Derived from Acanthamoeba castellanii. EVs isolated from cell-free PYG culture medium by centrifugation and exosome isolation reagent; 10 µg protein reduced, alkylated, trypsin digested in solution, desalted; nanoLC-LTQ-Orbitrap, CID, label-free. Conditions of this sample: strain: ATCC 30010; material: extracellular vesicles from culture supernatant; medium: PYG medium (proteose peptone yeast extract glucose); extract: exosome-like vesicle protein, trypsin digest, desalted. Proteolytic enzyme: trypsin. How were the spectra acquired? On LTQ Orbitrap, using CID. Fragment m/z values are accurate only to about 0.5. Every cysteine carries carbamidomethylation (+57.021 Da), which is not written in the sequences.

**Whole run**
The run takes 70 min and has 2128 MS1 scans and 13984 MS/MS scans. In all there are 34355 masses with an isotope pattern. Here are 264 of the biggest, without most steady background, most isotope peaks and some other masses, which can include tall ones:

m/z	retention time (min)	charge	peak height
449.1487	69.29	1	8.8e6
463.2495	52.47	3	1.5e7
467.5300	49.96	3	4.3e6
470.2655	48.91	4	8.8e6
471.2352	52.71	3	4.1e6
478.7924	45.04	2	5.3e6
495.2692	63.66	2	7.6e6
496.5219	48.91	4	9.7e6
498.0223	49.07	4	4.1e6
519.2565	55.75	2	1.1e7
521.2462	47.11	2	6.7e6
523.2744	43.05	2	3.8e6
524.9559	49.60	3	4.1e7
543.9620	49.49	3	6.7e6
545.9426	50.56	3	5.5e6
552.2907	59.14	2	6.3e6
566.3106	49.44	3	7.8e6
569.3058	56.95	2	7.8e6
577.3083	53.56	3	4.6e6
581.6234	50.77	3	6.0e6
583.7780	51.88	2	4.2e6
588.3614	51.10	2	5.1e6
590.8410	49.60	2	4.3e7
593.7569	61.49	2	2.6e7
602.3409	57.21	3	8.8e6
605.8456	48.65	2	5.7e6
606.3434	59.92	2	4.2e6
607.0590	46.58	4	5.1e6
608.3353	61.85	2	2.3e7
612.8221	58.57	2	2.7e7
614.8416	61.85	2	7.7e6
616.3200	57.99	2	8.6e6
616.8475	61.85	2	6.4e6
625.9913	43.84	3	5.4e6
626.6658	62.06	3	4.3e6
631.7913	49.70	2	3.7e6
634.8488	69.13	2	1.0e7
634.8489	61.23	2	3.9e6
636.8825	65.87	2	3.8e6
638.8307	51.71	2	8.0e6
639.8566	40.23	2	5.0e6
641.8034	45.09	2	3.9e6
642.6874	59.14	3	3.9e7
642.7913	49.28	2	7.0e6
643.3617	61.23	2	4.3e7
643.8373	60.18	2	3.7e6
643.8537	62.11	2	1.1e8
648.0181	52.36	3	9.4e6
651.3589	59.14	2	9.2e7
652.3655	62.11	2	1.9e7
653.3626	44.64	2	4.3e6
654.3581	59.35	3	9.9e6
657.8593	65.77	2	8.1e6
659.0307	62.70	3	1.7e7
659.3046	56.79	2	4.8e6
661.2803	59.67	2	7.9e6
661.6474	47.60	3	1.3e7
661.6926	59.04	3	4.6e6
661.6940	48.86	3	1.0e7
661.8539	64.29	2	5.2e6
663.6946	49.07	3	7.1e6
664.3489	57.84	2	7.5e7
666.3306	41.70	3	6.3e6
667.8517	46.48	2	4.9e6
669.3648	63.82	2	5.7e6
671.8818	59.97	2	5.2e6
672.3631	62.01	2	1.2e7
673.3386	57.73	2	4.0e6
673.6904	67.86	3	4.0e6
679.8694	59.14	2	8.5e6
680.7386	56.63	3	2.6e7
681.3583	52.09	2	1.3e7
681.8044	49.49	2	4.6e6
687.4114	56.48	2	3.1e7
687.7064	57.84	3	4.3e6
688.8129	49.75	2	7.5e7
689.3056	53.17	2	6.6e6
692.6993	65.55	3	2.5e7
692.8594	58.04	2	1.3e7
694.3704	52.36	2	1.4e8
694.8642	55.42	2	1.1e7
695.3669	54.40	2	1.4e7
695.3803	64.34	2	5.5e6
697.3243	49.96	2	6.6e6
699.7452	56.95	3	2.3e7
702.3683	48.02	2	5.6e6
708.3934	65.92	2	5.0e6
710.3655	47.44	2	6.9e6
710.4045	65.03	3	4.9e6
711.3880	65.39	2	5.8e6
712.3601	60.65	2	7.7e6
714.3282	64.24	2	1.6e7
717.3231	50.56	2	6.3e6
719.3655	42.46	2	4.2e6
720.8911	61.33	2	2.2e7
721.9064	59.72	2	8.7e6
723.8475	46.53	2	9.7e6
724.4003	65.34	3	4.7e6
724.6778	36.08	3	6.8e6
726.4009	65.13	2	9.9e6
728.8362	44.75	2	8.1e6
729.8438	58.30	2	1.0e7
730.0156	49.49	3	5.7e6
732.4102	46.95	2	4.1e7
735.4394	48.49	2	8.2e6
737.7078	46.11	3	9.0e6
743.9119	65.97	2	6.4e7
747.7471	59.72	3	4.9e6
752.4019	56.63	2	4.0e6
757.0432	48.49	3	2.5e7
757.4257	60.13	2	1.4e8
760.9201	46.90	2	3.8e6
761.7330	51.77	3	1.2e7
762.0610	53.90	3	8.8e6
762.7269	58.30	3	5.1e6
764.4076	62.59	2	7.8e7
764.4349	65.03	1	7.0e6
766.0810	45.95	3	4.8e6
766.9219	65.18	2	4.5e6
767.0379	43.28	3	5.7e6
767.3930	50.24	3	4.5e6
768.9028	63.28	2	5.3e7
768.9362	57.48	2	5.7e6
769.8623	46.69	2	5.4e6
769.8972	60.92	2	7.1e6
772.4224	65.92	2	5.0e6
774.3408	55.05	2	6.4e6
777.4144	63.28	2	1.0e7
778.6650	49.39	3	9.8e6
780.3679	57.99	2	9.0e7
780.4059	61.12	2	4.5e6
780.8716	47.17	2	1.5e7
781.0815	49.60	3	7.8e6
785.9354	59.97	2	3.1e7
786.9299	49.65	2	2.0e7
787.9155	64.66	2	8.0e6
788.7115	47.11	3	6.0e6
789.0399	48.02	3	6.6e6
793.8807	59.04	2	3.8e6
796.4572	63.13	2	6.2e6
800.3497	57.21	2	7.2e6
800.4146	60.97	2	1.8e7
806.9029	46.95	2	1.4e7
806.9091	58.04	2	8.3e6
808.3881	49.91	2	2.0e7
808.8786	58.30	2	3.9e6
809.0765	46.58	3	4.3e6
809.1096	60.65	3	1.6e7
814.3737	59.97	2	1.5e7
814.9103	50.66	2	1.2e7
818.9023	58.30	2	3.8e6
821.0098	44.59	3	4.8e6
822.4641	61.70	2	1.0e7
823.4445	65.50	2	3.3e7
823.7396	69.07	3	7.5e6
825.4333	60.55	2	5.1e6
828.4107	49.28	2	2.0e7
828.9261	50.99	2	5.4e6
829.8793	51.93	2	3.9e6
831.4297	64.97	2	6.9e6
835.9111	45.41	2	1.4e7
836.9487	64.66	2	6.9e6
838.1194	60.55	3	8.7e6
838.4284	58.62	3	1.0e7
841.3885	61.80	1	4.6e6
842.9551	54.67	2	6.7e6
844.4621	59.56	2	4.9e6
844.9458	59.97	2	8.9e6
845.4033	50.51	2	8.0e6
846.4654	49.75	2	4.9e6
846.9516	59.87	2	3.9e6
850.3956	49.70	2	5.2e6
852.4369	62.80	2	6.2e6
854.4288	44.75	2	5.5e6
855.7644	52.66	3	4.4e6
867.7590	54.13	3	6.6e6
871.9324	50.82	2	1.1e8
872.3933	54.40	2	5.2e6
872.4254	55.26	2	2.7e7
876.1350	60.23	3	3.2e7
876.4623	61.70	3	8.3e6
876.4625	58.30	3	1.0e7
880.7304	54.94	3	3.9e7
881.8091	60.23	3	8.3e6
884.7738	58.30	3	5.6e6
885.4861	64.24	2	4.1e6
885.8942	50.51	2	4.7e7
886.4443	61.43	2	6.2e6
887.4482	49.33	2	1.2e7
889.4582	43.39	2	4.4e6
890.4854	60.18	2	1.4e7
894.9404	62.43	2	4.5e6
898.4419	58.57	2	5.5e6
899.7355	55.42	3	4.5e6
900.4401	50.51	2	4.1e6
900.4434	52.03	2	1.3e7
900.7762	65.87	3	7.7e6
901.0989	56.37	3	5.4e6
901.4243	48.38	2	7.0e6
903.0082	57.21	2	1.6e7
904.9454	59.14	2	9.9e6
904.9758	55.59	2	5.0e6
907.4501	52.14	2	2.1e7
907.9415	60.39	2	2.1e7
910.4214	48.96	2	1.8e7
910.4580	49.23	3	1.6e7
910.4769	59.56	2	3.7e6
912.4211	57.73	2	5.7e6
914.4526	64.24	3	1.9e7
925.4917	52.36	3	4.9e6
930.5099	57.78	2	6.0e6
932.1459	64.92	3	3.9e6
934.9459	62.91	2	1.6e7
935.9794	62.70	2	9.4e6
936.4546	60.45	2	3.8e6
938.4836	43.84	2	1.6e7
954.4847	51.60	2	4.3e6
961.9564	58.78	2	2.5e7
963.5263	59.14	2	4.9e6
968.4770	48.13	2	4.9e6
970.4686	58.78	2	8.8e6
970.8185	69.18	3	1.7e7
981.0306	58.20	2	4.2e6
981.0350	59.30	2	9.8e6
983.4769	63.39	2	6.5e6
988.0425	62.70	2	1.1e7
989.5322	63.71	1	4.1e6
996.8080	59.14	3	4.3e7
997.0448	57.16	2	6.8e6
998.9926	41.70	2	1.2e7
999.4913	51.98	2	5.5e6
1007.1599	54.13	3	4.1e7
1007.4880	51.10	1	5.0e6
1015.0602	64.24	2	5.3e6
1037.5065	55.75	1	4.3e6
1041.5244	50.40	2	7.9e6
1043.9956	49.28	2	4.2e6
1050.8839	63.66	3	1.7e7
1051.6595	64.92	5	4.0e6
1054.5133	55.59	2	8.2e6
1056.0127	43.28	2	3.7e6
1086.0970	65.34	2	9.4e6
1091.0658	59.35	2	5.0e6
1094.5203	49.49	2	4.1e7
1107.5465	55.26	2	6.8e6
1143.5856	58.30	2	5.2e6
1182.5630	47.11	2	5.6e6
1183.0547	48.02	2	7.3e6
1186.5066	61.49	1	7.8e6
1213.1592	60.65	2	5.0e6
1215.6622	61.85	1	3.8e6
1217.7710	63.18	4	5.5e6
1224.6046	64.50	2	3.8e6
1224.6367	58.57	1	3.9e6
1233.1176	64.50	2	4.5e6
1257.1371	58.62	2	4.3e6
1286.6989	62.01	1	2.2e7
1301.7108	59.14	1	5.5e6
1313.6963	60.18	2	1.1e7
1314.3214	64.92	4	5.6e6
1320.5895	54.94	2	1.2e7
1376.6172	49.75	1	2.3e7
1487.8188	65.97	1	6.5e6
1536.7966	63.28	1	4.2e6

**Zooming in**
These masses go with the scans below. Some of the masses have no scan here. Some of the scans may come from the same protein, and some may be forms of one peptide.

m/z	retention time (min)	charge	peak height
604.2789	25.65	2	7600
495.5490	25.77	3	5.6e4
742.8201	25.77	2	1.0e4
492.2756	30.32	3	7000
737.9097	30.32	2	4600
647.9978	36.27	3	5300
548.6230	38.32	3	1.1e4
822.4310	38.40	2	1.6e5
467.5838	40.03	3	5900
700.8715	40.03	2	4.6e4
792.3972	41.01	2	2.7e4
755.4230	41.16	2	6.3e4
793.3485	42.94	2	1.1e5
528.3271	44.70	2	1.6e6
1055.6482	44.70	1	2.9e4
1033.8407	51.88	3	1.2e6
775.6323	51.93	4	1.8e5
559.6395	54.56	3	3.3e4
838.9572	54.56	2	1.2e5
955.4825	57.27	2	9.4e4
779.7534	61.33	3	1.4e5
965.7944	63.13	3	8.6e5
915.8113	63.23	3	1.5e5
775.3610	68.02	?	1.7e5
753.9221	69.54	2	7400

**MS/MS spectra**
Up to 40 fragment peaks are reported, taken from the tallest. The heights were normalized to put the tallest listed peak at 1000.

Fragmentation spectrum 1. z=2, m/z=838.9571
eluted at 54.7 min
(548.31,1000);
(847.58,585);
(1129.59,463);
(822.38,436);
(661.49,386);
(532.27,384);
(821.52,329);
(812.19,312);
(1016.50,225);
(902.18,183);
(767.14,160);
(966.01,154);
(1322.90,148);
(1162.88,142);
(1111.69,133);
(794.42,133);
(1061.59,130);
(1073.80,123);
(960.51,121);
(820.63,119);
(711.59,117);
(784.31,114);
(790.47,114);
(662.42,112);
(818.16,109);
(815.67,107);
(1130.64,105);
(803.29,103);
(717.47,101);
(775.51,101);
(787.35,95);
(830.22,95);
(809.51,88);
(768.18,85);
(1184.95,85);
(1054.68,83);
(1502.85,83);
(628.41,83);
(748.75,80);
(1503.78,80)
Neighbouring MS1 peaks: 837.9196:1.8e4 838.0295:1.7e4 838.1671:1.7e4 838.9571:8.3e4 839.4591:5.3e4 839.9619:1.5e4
Suggested sequence: LAAVCTTLGELPYIR
Match probability: 99%
Other contenders: none in contention
Explained peaks: 548.31 (y4) | 661.49 (y5) | 662.42 (y5 M+1) | 711.59 (y12^2) | 717.47 (b7) | 790.47 (y6) | 830.22 (prec-H2O^2) | 847.58 (y7) | 960.51 (y8) | 1016.50 (b10) | 1061.59 (y9) | 1111.69 (b11-H2O) | 1129.59 (b11) | 1130.64 (b11 M+1) | 1502.85 (b14) | 1503.78 (b14 M+1)

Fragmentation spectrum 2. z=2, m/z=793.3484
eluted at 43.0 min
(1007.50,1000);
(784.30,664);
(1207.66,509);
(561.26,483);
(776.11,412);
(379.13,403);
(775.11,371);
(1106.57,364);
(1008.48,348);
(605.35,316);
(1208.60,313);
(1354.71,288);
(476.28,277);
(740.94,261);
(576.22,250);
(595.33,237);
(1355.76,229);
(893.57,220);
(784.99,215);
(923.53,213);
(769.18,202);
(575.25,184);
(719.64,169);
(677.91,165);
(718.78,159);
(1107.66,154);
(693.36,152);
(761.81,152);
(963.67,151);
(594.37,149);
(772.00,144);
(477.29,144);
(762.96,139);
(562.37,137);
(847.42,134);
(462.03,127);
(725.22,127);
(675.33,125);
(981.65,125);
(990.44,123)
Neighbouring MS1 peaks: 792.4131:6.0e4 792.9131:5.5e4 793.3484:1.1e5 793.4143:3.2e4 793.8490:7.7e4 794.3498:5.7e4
Suggested sequence: CAFTVCELEAEEK
Match probability: 99%
Other contenders: none in contention
Explained peaks: 379.13 (b3) | 476.28 (y4) | 561.26 (b5-H2O) | 562.37 (b5-H2O M+1) | 595.33 (y10-H2O^2) | 605.35 (y5) | 677.91 (y11^2) | 784.30 (prec-H2O^2) | 847.42 (y7) | 990.44 (y8-NH3) | 1007.50 (y8) | 1008.48 (y8 M+1) | 1106.57 (y9) | 1107.66 (y9 M+1) | 1207.66 (y10) | 1208.60 (y10 M+1) | 1354.71 (y11) | 1355.76 (y11 M+1)

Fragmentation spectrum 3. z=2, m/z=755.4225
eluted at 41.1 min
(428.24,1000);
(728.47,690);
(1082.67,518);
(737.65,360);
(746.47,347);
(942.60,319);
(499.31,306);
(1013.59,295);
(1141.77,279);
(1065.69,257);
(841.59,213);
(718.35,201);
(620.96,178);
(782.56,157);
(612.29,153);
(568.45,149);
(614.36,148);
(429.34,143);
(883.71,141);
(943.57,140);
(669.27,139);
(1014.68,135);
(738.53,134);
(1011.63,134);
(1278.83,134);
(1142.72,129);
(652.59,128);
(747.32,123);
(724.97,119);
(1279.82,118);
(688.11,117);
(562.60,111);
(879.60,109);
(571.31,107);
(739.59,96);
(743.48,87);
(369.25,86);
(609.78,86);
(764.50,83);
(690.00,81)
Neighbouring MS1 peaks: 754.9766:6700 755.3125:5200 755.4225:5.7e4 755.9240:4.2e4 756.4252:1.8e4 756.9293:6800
Suggested sequence: GVLVQATLNDAPVGR
Match probability: 99%
Other contenders: none in contention
Explained peaks: 369.25 (b4) | 428.24 (y4) | 429.34 (y4 M+1) | 499.31 (y5) | 568.45 (b6) | 571.31 (y11^2) | 614.36 (y6) | 620.96 (y12^2) | 728.47 (y7) | 746.47 (prec-H2O^2) | 764.50 (b8-H2O) | 782.56 (b8) | 841.59 (y8) | 879.60 (b9-NH3) | 942.60 (y9) | 943.57 (y9 M+1) | 1011.63 (b10) | 1013.59 (y10) | 1014.68 (y10 M+1) | 1065.69 (b11-NH3) | 1082.67 (b11) | 1141.77 (y11) | 1142.72 (y11 M+1) | 1278.83 (b13) | 1279.82 (b13 M+1)

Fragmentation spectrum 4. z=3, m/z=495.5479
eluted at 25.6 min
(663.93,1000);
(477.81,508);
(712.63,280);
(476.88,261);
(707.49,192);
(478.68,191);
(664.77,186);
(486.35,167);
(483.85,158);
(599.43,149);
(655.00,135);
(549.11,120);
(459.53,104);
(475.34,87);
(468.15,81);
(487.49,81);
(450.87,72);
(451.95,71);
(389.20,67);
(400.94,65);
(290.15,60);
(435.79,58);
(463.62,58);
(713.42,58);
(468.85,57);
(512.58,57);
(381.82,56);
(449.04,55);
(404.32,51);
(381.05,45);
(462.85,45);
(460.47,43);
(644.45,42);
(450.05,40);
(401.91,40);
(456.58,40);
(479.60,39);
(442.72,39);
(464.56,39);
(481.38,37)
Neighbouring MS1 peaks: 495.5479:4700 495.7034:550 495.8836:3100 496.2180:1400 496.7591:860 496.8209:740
Suggested sequence: ASEDKFEECVDR
Match probability: 99%
Other contenders: none in contention
Explained peaks: 290.15 (y2) | 389.20 (y3) | 477.81 (y7^2) | 549.11 (y4 or b9^2) | 599.43 (y9^2) | 663.93 (y10^2) | 707.49 (y11^2)

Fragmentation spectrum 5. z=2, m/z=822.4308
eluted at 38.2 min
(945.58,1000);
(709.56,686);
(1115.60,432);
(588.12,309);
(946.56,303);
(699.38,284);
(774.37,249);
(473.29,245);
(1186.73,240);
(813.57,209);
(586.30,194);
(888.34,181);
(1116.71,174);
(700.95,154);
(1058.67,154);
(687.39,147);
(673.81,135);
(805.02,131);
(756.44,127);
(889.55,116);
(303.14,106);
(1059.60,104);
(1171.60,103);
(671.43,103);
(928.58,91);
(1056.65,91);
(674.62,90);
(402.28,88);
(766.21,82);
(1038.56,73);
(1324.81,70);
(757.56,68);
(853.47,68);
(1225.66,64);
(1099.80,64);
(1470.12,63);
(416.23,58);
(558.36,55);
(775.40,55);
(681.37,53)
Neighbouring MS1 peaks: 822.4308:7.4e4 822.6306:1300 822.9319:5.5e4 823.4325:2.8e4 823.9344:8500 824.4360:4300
Suggested sequence: ILACAGLGNSVDAVQR
Match probability: 99%
Other contenders: none in contention
Explained peaks: 303.14 (y2) | 402.28 (y3) | 473.29 (y4) | 586.30 (b6) | 588.12 (y5) | 671.43 (a7) | 673.81 (y13^2) | 681.37 (b7-H2O) | 687.39 (y6) | 699.38 (b7) | 709.56 (y14^2) | 756.44 (b8) | 757.56 (b8 M+1) | 766.21 (y15^2) | 774.37 (y7) | 775.40 (y7 M+1) | 813.57 (prec-H2O^2) | 853.47 (b9-NH3) | 888.34 (y8) | 945.58 (y9) | 946.56 (y9 M+1) | 1038.56 (b11-H2O) | 1056.65 (b11) | 1058.67 (y10) | 1059.60 (y10 M+1) | 1115.60 (y11) | 1116.71 (y11 M+1) | 1171.60 (b12) | 1186.73 (y12) | 1225.66 (b13-NH3) | 1324.81 (b14-NH3)

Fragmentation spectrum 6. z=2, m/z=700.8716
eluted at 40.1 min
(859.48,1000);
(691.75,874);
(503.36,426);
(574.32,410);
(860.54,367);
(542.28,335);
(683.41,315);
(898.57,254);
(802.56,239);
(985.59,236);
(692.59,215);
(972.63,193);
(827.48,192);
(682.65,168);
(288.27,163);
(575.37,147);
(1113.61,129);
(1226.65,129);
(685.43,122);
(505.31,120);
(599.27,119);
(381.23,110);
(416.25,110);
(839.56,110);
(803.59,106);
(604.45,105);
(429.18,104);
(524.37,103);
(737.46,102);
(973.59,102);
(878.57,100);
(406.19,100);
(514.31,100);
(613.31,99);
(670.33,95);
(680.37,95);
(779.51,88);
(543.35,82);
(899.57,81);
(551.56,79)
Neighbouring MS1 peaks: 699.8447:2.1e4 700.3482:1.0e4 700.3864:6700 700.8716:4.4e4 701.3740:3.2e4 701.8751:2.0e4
Suggested sequence: LADELGVEASQIR
Match probability: 99%
Other contenders: none in contention
Explained peaks: 288.27 (y2) | 416.25 (y3) | 429.18 (b4) | 503.36 (y4) | 514.31 (a5) | 524.37 (b5-H2O) | 542.28 (b5) | 543.35 (b5 M+1) | 551.56 (y10^2) | 574.32 (y5) | 575.37 (y5 M+1) | 599.27 (b6) | 680.37 (b7-H2O) | 685.43 (y6-H2O) | 691.75 (prec-H2O^2) | 802.56 (y7) | 803.59 (y7 M+1) | 827.48 (b8) | 859.48 (y8) | 860.54 (y8 M+1) | 898.57 (b9) | 899.57 (b9 M+1) | 972.63 (y9) | 973.59 (y9 M+1) | 985.59 (b10) | 1113.61 (b11) | 1226.65 (b12)

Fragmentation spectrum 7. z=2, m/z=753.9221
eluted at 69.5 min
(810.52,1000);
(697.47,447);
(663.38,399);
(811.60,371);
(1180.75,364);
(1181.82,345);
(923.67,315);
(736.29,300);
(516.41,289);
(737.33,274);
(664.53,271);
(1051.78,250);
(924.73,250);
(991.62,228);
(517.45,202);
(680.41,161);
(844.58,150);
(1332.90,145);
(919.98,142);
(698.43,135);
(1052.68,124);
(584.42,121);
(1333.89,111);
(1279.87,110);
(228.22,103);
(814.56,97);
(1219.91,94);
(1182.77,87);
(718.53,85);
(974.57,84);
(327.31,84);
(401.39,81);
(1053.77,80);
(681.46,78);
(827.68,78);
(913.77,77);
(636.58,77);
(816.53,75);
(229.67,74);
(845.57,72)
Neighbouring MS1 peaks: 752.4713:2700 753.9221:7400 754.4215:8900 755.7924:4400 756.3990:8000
Suggested sequence: INVEQIFFDLIR
Match probability: 99%
Other contenders: none in contention
Explained peaks: 228.22 (b2) | 327.31 (b3) | 401.39 (y3) | 516.41 (y4) | 584.42 (b5) | 663.38 (y5) | 680.41 (b6-NH3) | 681.46 (b6-NH3 M+1) | 697.47 (b6) | 698.43 (b6 M+1) | 810.52 (y6) | 811.60 (y6 M+1) | 816.53 (a7) | 827.68 (b7-NH3) | 844.58 (b7) | 845.57 (b7 M+1) | 923.67 (y7) | 974.57 (b8-NH3) | 991.62 (b8) | 1051.78 (y8) | 1052.68 (y8 M+1) | 1180.75 (y9) | 1279.87 (y10) | 1332.90 (b11) | 1333.89 (b11 M+1)

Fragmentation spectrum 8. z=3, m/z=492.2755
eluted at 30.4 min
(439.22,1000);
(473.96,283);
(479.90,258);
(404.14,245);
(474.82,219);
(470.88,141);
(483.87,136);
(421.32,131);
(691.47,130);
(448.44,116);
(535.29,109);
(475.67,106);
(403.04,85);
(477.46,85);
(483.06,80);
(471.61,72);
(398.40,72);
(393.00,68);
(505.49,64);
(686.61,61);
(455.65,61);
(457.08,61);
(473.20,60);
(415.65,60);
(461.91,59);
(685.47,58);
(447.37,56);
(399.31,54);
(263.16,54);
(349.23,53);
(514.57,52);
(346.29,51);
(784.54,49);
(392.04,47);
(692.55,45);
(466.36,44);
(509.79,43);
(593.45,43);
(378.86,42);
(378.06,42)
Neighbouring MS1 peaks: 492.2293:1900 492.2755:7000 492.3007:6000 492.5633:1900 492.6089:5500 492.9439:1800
Suggested sequence: KINTEVVGVSVDSK
Match probability: 99%
Other contenders: none in contention
Explained peaks: 346.29 (y7^2) | 349.23 (y3) | 393.00 (b7^2) | 421.32 (b8^2) | 439.22 (b4-H2O) | 448.44 (y4) | 470.88 (b9^2) | 509.79 (y10^2) | 514.57 (b10^2) | 535.29 (y5) | 685.47 (b6) | 691.47 (y7) | 692.55 (y7 M+1) | 784.54 (b7)

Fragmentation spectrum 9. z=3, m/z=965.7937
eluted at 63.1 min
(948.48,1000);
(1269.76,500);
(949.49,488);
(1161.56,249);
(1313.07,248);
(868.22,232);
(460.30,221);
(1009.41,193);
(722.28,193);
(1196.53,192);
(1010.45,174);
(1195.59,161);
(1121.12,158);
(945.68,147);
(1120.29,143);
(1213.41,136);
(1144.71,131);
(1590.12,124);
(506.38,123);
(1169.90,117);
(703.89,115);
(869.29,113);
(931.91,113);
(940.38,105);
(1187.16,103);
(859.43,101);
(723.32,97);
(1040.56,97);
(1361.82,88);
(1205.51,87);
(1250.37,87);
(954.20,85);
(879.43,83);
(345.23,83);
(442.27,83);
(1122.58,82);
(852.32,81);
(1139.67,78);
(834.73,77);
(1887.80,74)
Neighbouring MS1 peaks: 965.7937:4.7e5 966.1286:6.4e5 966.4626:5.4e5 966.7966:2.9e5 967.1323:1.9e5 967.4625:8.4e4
Suggested sequence: DLELSVCDTQPACVGGALNEFIFSPR
Match probability: 90%
Other contenders: none in contention
Explained peaks: 506.38 (y4) | 703.89 (y13^2) | 852.32 (b16^2) | 868.22 (y16^2) | 931.91 (y17^2) | 1009.41 (y8) | 1120.29 (y20^2) | 1122.58 (y9) | 1161.56 (b10) | 1169.90 (y21^2) | 1195.59 (b22^2) | 1213.41 (y22^2) | 1269.76 (y23^2) | 1313.07 (b24^2)

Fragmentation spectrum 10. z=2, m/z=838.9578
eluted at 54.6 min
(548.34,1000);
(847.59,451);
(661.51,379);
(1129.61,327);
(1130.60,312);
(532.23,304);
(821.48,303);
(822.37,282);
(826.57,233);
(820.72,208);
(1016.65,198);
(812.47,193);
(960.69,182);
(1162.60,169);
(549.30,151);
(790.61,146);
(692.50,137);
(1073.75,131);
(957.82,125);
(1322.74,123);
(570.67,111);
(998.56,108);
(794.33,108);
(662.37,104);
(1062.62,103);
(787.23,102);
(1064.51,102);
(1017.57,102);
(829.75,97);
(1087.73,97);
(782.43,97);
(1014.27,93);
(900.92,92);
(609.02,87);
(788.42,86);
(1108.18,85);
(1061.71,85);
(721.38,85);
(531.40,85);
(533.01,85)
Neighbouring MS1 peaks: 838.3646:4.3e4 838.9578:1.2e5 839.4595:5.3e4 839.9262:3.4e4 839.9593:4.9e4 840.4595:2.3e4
Same precursor as scan 1 and at about the same time. The peaks in common include scan 1's b10, b11, y4, y5, y6, y7, y8 and y9.
Suggested sequence: LAAVCTTLGELPYIR
Match probability: 99%
Other contenders: none in contention
Explained peaks: 531.40 (y4-NH3 or y9^2) | 548.34 (y4) | 549.30 (y4 M+1) | 661.51 (y5) | 662.37 (y5 M+1) | 782.43 (y14^2) | 790.61 (y6) | 812.47 (b8-H2O) | 847.59 (y7) | 960.69 (y8) | 998.56 (b10-H2O) | 1016.65 (b10) | 1017.57 (b10 M+1) | 1061.71 (y9) | 1129.61 (b11) | 1162.60 (y10) | 1322.74 (y11)

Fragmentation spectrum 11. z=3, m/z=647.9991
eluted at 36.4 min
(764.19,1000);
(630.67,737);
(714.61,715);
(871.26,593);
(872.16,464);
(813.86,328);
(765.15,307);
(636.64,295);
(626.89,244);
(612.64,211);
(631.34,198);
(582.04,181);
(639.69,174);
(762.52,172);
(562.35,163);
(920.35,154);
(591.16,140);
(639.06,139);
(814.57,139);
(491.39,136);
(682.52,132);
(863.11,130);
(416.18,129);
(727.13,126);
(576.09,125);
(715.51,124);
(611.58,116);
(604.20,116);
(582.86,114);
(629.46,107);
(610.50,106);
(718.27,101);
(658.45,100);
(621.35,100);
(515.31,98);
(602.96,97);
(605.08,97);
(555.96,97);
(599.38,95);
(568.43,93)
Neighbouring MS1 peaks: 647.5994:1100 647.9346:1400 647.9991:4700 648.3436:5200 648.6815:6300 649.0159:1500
Suggested sequence: not identified

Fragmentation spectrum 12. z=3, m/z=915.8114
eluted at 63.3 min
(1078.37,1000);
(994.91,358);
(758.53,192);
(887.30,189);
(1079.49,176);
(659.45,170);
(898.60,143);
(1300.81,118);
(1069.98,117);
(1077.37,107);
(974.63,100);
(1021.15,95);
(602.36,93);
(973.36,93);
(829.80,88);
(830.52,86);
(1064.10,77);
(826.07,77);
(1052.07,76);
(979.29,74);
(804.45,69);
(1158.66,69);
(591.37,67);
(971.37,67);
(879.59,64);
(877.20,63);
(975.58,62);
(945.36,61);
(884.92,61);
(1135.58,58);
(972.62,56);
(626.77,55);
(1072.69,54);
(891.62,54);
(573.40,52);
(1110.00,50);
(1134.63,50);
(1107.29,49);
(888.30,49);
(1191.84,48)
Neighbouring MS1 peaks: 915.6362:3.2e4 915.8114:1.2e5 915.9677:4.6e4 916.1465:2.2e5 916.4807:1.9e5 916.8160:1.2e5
Suggested sequence: SNFEIPTALNPSQVIYNVVGNNNIK
Match probability: 90%
Other contenders: none in contention
Explained peaks: 573.40 (b5-H2O) | 591.37 (b5) | 602.36 (y5) | 659.45 (y6) | 758.53 (y7) | 829.80 (y15^2) | 887.30 (y16^2) | 973.36 (b9) | 979.29 (y18^2) | 994.91 (b18^2) | 1072.69 (b20^2) | 1078.37 (y20^2)

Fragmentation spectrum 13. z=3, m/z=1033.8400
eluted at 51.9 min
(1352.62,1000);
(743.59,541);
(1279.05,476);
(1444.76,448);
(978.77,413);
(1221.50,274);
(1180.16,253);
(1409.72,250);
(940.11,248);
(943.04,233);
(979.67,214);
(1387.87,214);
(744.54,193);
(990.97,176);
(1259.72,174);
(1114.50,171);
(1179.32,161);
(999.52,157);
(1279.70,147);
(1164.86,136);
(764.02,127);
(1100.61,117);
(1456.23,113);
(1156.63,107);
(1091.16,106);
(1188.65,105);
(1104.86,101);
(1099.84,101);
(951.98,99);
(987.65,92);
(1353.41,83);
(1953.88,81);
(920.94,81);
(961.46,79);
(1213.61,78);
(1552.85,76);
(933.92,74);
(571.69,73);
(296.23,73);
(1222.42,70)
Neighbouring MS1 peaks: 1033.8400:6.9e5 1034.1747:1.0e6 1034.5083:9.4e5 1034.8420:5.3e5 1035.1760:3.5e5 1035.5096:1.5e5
Suggested sequence: LVALFDNEEIGSESAHGAASNLMPQTIER
Match probability: 90%
Other contenders: none in contention
Explained peaks: 743.59 (y6) | 744.54 (y6 M+1) | 920.94 (b18^2) | 978.77 (y19^2) | 987.65 (y8) | 1099.84 (y21^2) | 1104.86 (b22-H2O^2) | 1179.32 (b23^2) | 1188.65 (y10) | 1221.50 (y23^2) | 1259.72 (y11) | 1279.05 (y24^2) | 1352.62 (y25^2) | 1387.87 (y13)

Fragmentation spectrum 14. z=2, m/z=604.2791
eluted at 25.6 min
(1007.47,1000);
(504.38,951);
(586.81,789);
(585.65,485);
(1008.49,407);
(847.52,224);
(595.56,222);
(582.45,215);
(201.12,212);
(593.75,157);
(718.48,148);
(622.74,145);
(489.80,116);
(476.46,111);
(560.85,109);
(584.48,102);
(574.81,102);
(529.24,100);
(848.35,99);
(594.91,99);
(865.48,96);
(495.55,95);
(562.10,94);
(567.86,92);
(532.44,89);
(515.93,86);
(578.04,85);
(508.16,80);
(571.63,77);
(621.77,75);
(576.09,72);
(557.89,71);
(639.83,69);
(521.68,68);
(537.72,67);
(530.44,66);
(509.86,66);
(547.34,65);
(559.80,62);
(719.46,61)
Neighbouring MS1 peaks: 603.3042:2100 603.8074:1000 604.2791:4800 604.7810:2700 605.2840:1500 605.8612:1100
Against scan 2, this peptide measures about 378.14 Da lighter. Shared peaks include that scan's y4, y7 and y8.
Suggested sequence: TVCELEAEEK
Match probability: 60%
Other contenders: none in contention
Explained peaks: 201.12 (b2) | 476.46 (y4) | 504.38 (y8^2) | 595.56 (prec-H2O^2) | 718.48 (y6) | 719.46 (y6 M+1) | 847.52 (y7) | 848.35 (y7 M+1) | 1007.47 (y8) | 1008.49 (y8 M+1)

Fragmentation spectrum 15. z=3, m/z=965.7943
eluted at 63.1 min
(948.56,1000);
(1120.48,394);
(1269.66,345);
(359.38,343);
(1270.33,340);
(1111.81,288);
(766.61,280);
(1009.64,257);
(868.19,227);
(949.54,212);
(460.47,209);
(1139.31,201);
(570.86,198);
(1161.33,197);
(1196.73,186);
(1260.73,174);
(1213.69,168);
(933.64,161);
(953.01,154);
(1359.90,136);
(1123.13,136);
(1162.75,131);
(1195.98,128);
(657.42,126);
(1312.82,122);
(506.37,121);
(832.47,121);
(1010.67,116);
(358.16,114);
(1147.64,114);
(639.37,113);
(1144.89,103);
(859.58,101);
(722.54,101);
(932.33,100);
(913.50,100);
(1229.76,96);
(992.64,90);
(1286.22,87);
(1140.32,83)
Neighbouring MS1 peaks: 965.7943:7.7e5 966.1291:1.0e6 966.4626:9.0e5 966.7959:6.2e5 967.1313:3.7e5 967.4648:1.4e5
Same precursor as scan 9 and at about the same time. Shared peaks include scan 9's b22^2, y4, y8, y16^2 and y20^2.
Suggested sequence: DLELSVCDTQPACVGGALNEFIFSPR
Match probability: 90%
Other contenders: none in contention
Explained peaks: 358.16 (b3) | 359.38 (y3) | 506.37 (y4) | 639.37 (b6-H2O) | 657.42 (b6) | 766.61 (y6) | 868.19 (y16^2) | 932.33 (y17^2 or b8) | 1009.64 (y8) | 1010.67 (y8 M+1) | 1120.48 (y20^2) | 1139.31 (b21^2) | 1195.98 (b22^2) | 1312.82 (b24^2 or b12-NH3)

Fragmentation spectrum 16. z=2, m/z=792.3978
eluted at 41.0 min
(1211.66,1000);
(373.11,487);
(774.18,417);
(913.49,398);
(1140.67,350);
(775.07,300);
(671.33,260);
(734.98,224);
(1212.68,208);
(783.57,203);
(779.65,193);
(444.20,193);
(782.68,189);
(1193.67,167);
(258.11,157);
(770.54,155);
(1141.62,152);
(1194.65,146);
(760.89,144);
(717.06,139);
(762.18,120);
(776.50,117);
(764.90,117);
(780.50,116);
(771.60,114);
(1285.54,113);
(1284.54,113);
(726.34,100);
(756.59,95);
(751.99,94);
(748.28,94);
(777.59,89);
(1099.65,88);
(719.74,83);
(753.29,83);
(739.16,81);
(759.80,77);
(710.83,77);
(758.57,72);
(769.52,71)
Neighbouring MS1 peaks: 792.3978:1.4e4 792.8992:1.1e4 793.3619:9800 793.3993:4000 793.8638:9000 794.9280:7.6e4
Suggested sequence: SLVGQGSGQVNLAPCP
Match probability: 90%
Other contenders: none in contention
Explained peaks: 258.11 (y2-H2O) | 373.11 (y3) | 444.20 (y4) | 671.33 (y6) | 753.29 (y7-NH3) | 770.54 (y7) | 783.57 (prec-H2O^2) | 913.49 (b10) | 1099.65 (y11) | 1140.67 (b12) | 1141.62 (b12 M+1) | 1193.67 (b13-H2O) | 1211.66 (b13) | 1212.68 (b13 M+1) | 1284.54 (y13) | 1285.54 (y13 M+1)

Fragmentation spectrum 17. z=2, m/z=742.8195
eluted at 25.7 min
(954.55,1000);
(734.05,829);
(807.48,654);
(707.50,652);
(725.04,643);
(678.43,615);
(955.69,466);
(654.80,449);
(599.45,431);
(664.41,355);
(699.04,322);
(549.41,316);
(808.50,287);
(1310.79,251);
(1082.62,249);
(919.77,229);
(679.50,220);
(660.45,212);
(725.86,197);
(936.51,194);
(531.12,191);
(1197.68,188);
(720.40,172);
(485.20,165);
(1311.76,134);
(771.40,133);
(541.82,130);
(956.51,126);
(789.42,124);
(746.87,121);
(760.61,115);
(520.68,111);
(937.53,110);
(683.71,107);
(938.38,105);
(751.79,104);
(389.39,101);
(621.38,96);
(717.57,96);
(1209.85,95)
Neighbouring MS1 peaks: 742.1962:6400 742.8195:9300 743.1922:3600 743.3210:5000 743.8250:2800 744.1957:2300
The same neutral mass as scan 4, in a different charge state and at about the same time. Shared peaks include scan 4's y3, y9^2 and y11^2.
Suggested sequence: ASEDKFEECVDR
Match probability: 99%
Other contenders: none in contention
Explained peaks: 389.39 (y3) | 541.82 (y8^2) | 549.41 (y4) | 599.45 (y9^2) | 660.45 (b6-H2O or y5-H2O) | 678.43 (y5 or b6) | 707.50 (y11^2) | 734.05 (prec-H2O^2) | 789.42 (y6-H2O or b7-H2O) | 807.48 (y6) | 808.50 (y6 M+1) | 936.51 (b8) | 954.55 (y7) | 955.69 (y7 M+1) | 1082.62 (y8) | 1197.68 (y9) | 1310.79 (b11) | 1311.76 (b11 M+1)

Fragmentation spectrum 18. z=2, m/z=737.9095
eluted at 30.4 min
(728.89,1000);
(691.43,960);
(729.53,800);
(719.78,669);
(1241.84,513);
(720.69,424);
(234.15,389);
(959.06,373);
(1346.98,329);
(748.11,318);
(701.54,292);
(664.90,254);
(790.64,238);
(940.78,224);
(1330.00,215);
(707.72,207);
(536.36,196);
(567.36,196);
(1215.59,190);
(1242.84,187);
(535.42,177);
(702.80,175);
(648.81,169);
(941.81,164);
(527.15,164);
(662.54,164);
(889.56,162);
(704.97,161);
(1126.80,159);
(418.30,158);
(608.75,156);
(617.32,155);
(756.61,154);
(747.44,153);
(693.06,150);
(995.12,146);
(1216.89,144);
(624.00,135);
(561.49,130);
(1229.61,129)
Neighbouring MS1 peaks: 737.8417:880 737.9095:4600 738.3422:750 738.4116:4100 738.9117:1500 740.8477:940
Suggested sequence: KINTEVVGVSVDSK
Match probability: 99%
Other contenders: none in contention
Explained peaks: 234.15 (y2) | 535.42 (y5) | 617.32 (y12^2 or y6-NH3) | 691.43 (y7) | 728.89 (prec-H2O^2) | 756.61 (a7) | 790.64 (y8) | 889.56 (y9) | 940.78 (b9) | 941.81 (b9 M+1) | 1126.80 (b11) | 1241.84 (b12) | 1242.84 (b12 M+1) | 1346.98 (y13)

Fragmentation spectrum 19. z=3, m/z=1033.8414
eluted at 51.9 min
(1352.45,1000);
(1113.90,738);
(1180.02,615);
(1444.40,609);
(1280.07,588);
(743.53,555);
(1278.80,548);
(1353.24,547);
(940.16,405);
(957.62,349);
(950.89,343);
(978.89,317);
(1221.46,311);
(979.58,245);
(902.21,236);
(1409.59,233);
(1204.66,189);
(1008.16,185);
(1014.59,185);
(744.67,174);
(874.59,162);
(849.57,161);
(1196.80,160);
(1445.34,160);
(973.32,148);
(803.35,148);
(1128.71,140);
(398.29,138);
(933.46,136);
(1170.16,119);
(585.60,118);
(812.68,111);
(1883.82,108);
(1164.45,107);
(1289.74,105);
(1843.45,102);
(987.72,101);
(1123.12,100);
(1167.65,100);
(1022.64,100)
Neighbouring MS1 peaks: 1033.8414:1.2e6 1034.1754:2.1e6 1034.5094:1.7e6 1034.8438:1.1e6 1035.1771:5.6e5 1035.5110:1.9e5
The same precursor as scan 13 and at about the same time. Shared peaks include scan 13's y6, y8, y19^2, y23^2, y24^2 and y25^2.
Suggested sequence: LVALFDNEEIGSESAHGAASNLMPQTIER
Match probability: 90%
Other contenders: none in contention
Explained peaks: 743.53 (y6) | 744.67 (y6 M+1) | 874.59 (y7) | 978.89 (y19^2) | 987.72 (y8) | 1014.59 (b9-NH3) | 1113.90 (b22^2) | 1164.45 (y22^2) | 1170.16 (b23-H2O^2) | 1221.46 (y23^2) | 1278.80 (y24^2) | 1352.45 (y25^2) | 1444.40 (y27^2)

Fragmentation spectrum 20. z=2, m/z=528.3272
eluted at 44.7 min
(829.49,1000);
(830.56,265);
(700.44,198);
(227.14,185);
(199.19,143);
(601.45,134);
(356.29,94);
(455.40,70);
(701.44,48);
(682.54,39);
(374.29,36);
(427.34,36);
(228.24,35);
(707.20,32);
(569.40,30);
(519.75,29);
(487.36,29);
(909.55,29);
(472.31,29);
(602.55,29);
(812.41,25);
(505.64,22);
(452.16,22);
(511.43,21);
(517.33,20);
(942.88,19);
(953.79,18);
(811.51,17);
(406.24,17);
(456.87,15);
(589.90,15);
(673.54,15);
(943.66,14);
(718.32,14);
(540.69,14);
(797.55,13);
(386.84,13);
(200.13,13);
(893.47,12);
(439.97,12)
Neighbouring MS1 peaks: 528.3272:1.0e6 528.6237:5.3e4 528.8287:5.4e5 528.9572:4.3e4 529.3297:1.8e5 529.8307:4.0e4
Suggested sequence: IIEVNINLK
Match probability: 99%
Other contenders: none in contention
Explained peaks: 199.19 (a2) | 227.14 (b2) | 356.29 (b3) | 374.29 (y3) | 427.34 (a4) | 455.40 (b4) | 487.36 (y4) | 569.40 (b5) | 601.45 (y5) | 602.55 (y5 M+1) | 682.54 (b6) | 700.44 (y6) | 701.44 (y6 M+1) | 812.41 (y7-NH3) | 829.49 (y7) | 830.56 (y7 M+1) | 909.55 (b8)

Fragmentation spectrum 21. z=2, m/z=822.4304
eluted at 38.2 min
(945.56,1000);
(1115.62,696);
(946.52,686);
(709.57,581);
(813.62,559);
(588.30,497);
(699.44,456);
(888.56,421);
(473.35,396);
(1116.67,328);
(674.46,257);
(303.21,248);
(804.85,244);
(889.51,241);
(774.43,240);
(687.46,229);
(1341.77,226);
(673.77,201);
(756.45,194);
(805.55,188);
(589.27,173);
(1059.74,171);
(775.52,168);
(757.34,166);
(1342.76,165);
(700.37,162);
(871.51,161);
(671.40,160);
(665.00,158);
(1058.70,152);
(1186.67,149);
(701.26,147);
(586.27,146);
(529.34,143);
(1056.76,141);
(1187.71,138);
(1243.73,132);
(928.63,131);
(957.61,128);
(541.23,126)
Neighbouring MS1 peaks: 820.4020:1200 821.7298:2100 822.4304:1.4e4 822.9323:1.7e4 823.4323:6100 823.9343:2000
Same precursor as scan 5 and at about the same time. Shared peaks include scan 5's y6, y7, y8, y9, y10, y11, y12 and y14^2.
Suggested sequence: ILACAGLGNSVDAVQR
Match probability: 99%
Other contenders: none in contention
Explained peaks: 303.21 (y2) | 473.35 (y4) | 529.34 (b5) | 586.27 (b6) | 588.30 (y5) | 589.27 (y5 M+1) | 665.00 (y13-H2O^2) | 671.40 (a7) | 687.46 (y6) | 699.44 (b7) | 700.37 (b7 M+1) | 709.57 (y14^2) | 756.45 (b8) | 774.43 (y7) | 813.62 (prec-H2O^2) | 871.51 (y8-NH3) | 888.56 (y8) | 889.51 (y8 M+1) | 945.56 (y9) | 946.52 (y9 M+1) | 957.61 (b10) | 1058.70 (y10) | 1115.62 (y11) | 1116.67 (y11 M+1) | 1186.67 (y12) | 1187.71 (y12 M+1) | 1341.77 (b14) | 1342.76 (b14 M+1)

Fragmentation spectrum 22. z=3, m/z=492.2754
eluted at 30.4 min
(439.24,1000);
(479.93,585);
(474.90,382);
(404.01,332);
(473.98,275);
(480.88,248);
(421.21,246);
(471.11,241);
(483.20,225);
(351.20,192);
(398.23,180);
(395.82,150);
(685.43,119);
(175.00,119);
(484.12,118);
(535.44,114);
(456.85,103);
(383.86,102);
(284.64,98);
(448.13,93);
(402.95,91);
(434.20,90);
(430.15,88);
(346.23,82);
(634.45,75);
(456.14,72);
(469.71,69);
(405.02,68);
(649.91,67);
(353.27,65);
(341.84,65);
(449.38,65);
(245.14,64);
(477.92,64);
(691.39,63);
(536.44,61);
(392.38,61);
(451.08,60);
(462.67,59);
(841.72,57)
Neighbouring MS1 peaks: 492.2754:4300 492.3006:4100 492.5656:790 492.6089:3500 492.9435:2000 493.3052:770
The same precursor as scan 8 and at about the same time. Recurring here: scan 8's b6, b8^2, b9^2, y4, y5, y7 and y7^2.
Suggested sequence: KINTEVVGVSVDSK
Match probability: 99%
Other contenders: none in contention
Explained peaks: 346.23 (y7^2) | 383.86 (b7-H2O^2) | 395.82 (y8^2) | 421.21 (b8^2) | 439.24 (b4-H2O) | 448.13 (y4) | 471.11 (b9^2) | 535.44 (y5) | 634.45 (y6) | 685.43 (b6) | 691.39 (y7) | 841.72 (b8)

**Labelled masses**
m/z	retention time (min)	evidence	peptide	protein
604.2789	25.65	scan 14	TVCELEAEEK (uncertain)	Choice-of-anchor A domain-containing protein (L8GRM4), if the peptide is right
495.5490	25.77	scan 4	ASEDKFEECVDR	Choice-of-anchor A domain-containing protein (L8GRM4)
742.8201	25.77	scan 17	ASEDKFEECVDR	Choice-of-anchor A domain-containing protein (L8GRM4)
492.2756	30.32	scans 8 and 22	KINTEVVGVSVDSK	thioredoxin-dependent peroxiredoxin (L8GF83)
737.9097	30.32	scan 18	KINTEVVGVSVDSK	thioredoxin-dependent peroxiredoxin (L8GF83)
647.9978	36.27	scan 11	unknown	-
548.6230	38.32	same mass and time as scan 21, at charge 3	ILACAGLGNSVDAVQR	aspartyl aminopeptidase (L8GM39)
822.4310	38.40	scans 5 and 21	ILACAGLGNSVDAVQR	aspartyl aminopeptidase (L8GM39)
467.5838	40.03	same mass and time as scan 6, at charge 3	LADELGVEASQIR	aspartyl aminopeptidase (L8GM39)
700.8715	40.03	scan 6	LADELGVEASQIR	aspartyl aminopeptidase (L8GM39)
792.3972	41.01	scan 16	SLVGQGSGQVNLAPCP	Choice-of-anchor A domain-containing protein (L8GRM4)
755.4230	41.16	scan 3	GVLVQATLNDAPVGR	thioredoxin-dependent peroxiredoxin (L8GF83)
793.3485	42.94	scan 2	CAFTVCELEAEEK	Choice-of-anchor A domain-containing protein (L8GRM4)
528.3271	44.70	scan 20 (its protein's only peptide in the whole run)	IIEVNINLK	Uncharacterized protein (L8HGH2) (rests on one peptide)
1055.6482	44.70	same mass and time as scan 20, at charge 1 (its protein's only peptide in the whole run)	IIEVNINLK	Uncharacterized protein (L8HGH2) (rests on one peptide)
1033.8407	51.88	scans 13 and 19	LVALFDNEEIGSESAHGAASNLMPQTIER	aspartyl aminopeptidase (L8GM39)
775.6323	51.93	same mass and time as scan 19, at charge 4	LVALFDNEEIGSESAHGAASNLMPQTIER	aspartyl aminopeptidase (L8GM39)
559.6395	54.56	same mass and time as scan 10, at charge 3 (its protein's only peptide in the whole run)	LAAVCTTLGELPYIR	Sec1 family protein (L8GQ86) (rests on one peptide)
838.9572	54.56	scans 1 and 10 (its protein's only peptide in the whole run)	LAAVCTTLGELPYIR	Sec1 family protein (L8GQ86) (rests on one peptide)
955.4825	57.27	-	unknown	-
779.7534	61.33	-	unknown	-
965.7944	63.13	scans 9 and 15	DLELSVCDTQPACVGGALNEFIFSPR	aspartyl aminopeptidase (L8GM39)
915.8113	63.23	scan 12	SNFEIPTALNPSQVIYNVVGNNNIK	Choice-of-anchor A domain-containing protein (L8GRM4)
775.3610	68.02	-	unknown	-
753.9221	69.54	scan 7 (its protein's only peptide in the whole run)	INVEQIFFDLIR	Rasrelated protein Rap-1, putative (L8H850) (rests on one peptide)

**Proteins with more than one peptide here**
- Scans 2, 4, 12, 16 and 17: 4 peptides of Choice-of-anchor A domain-containing protein (ACA1_164810, L8GRM4). These scans cover residues 150-161, 164-176, 461-485 and 517-532 of its 532 residues. Scan 14 may belong here too.
- Scans 3, 8, 18 and 22: 2 peptides of thioredoxin-dependent peroxiredoxin (ACA1_259510, L8GF83). These scans cover residues 66-79 and 136-150 of its 199 residues.
- Scans 5, 6, 9, 13, 15, 19 and 21: 4 peptides of aspartyl aminopeptidase (ACA1_366690, L8GM39). These scans cover residues 119-157 and 188-232 of its 372 residues.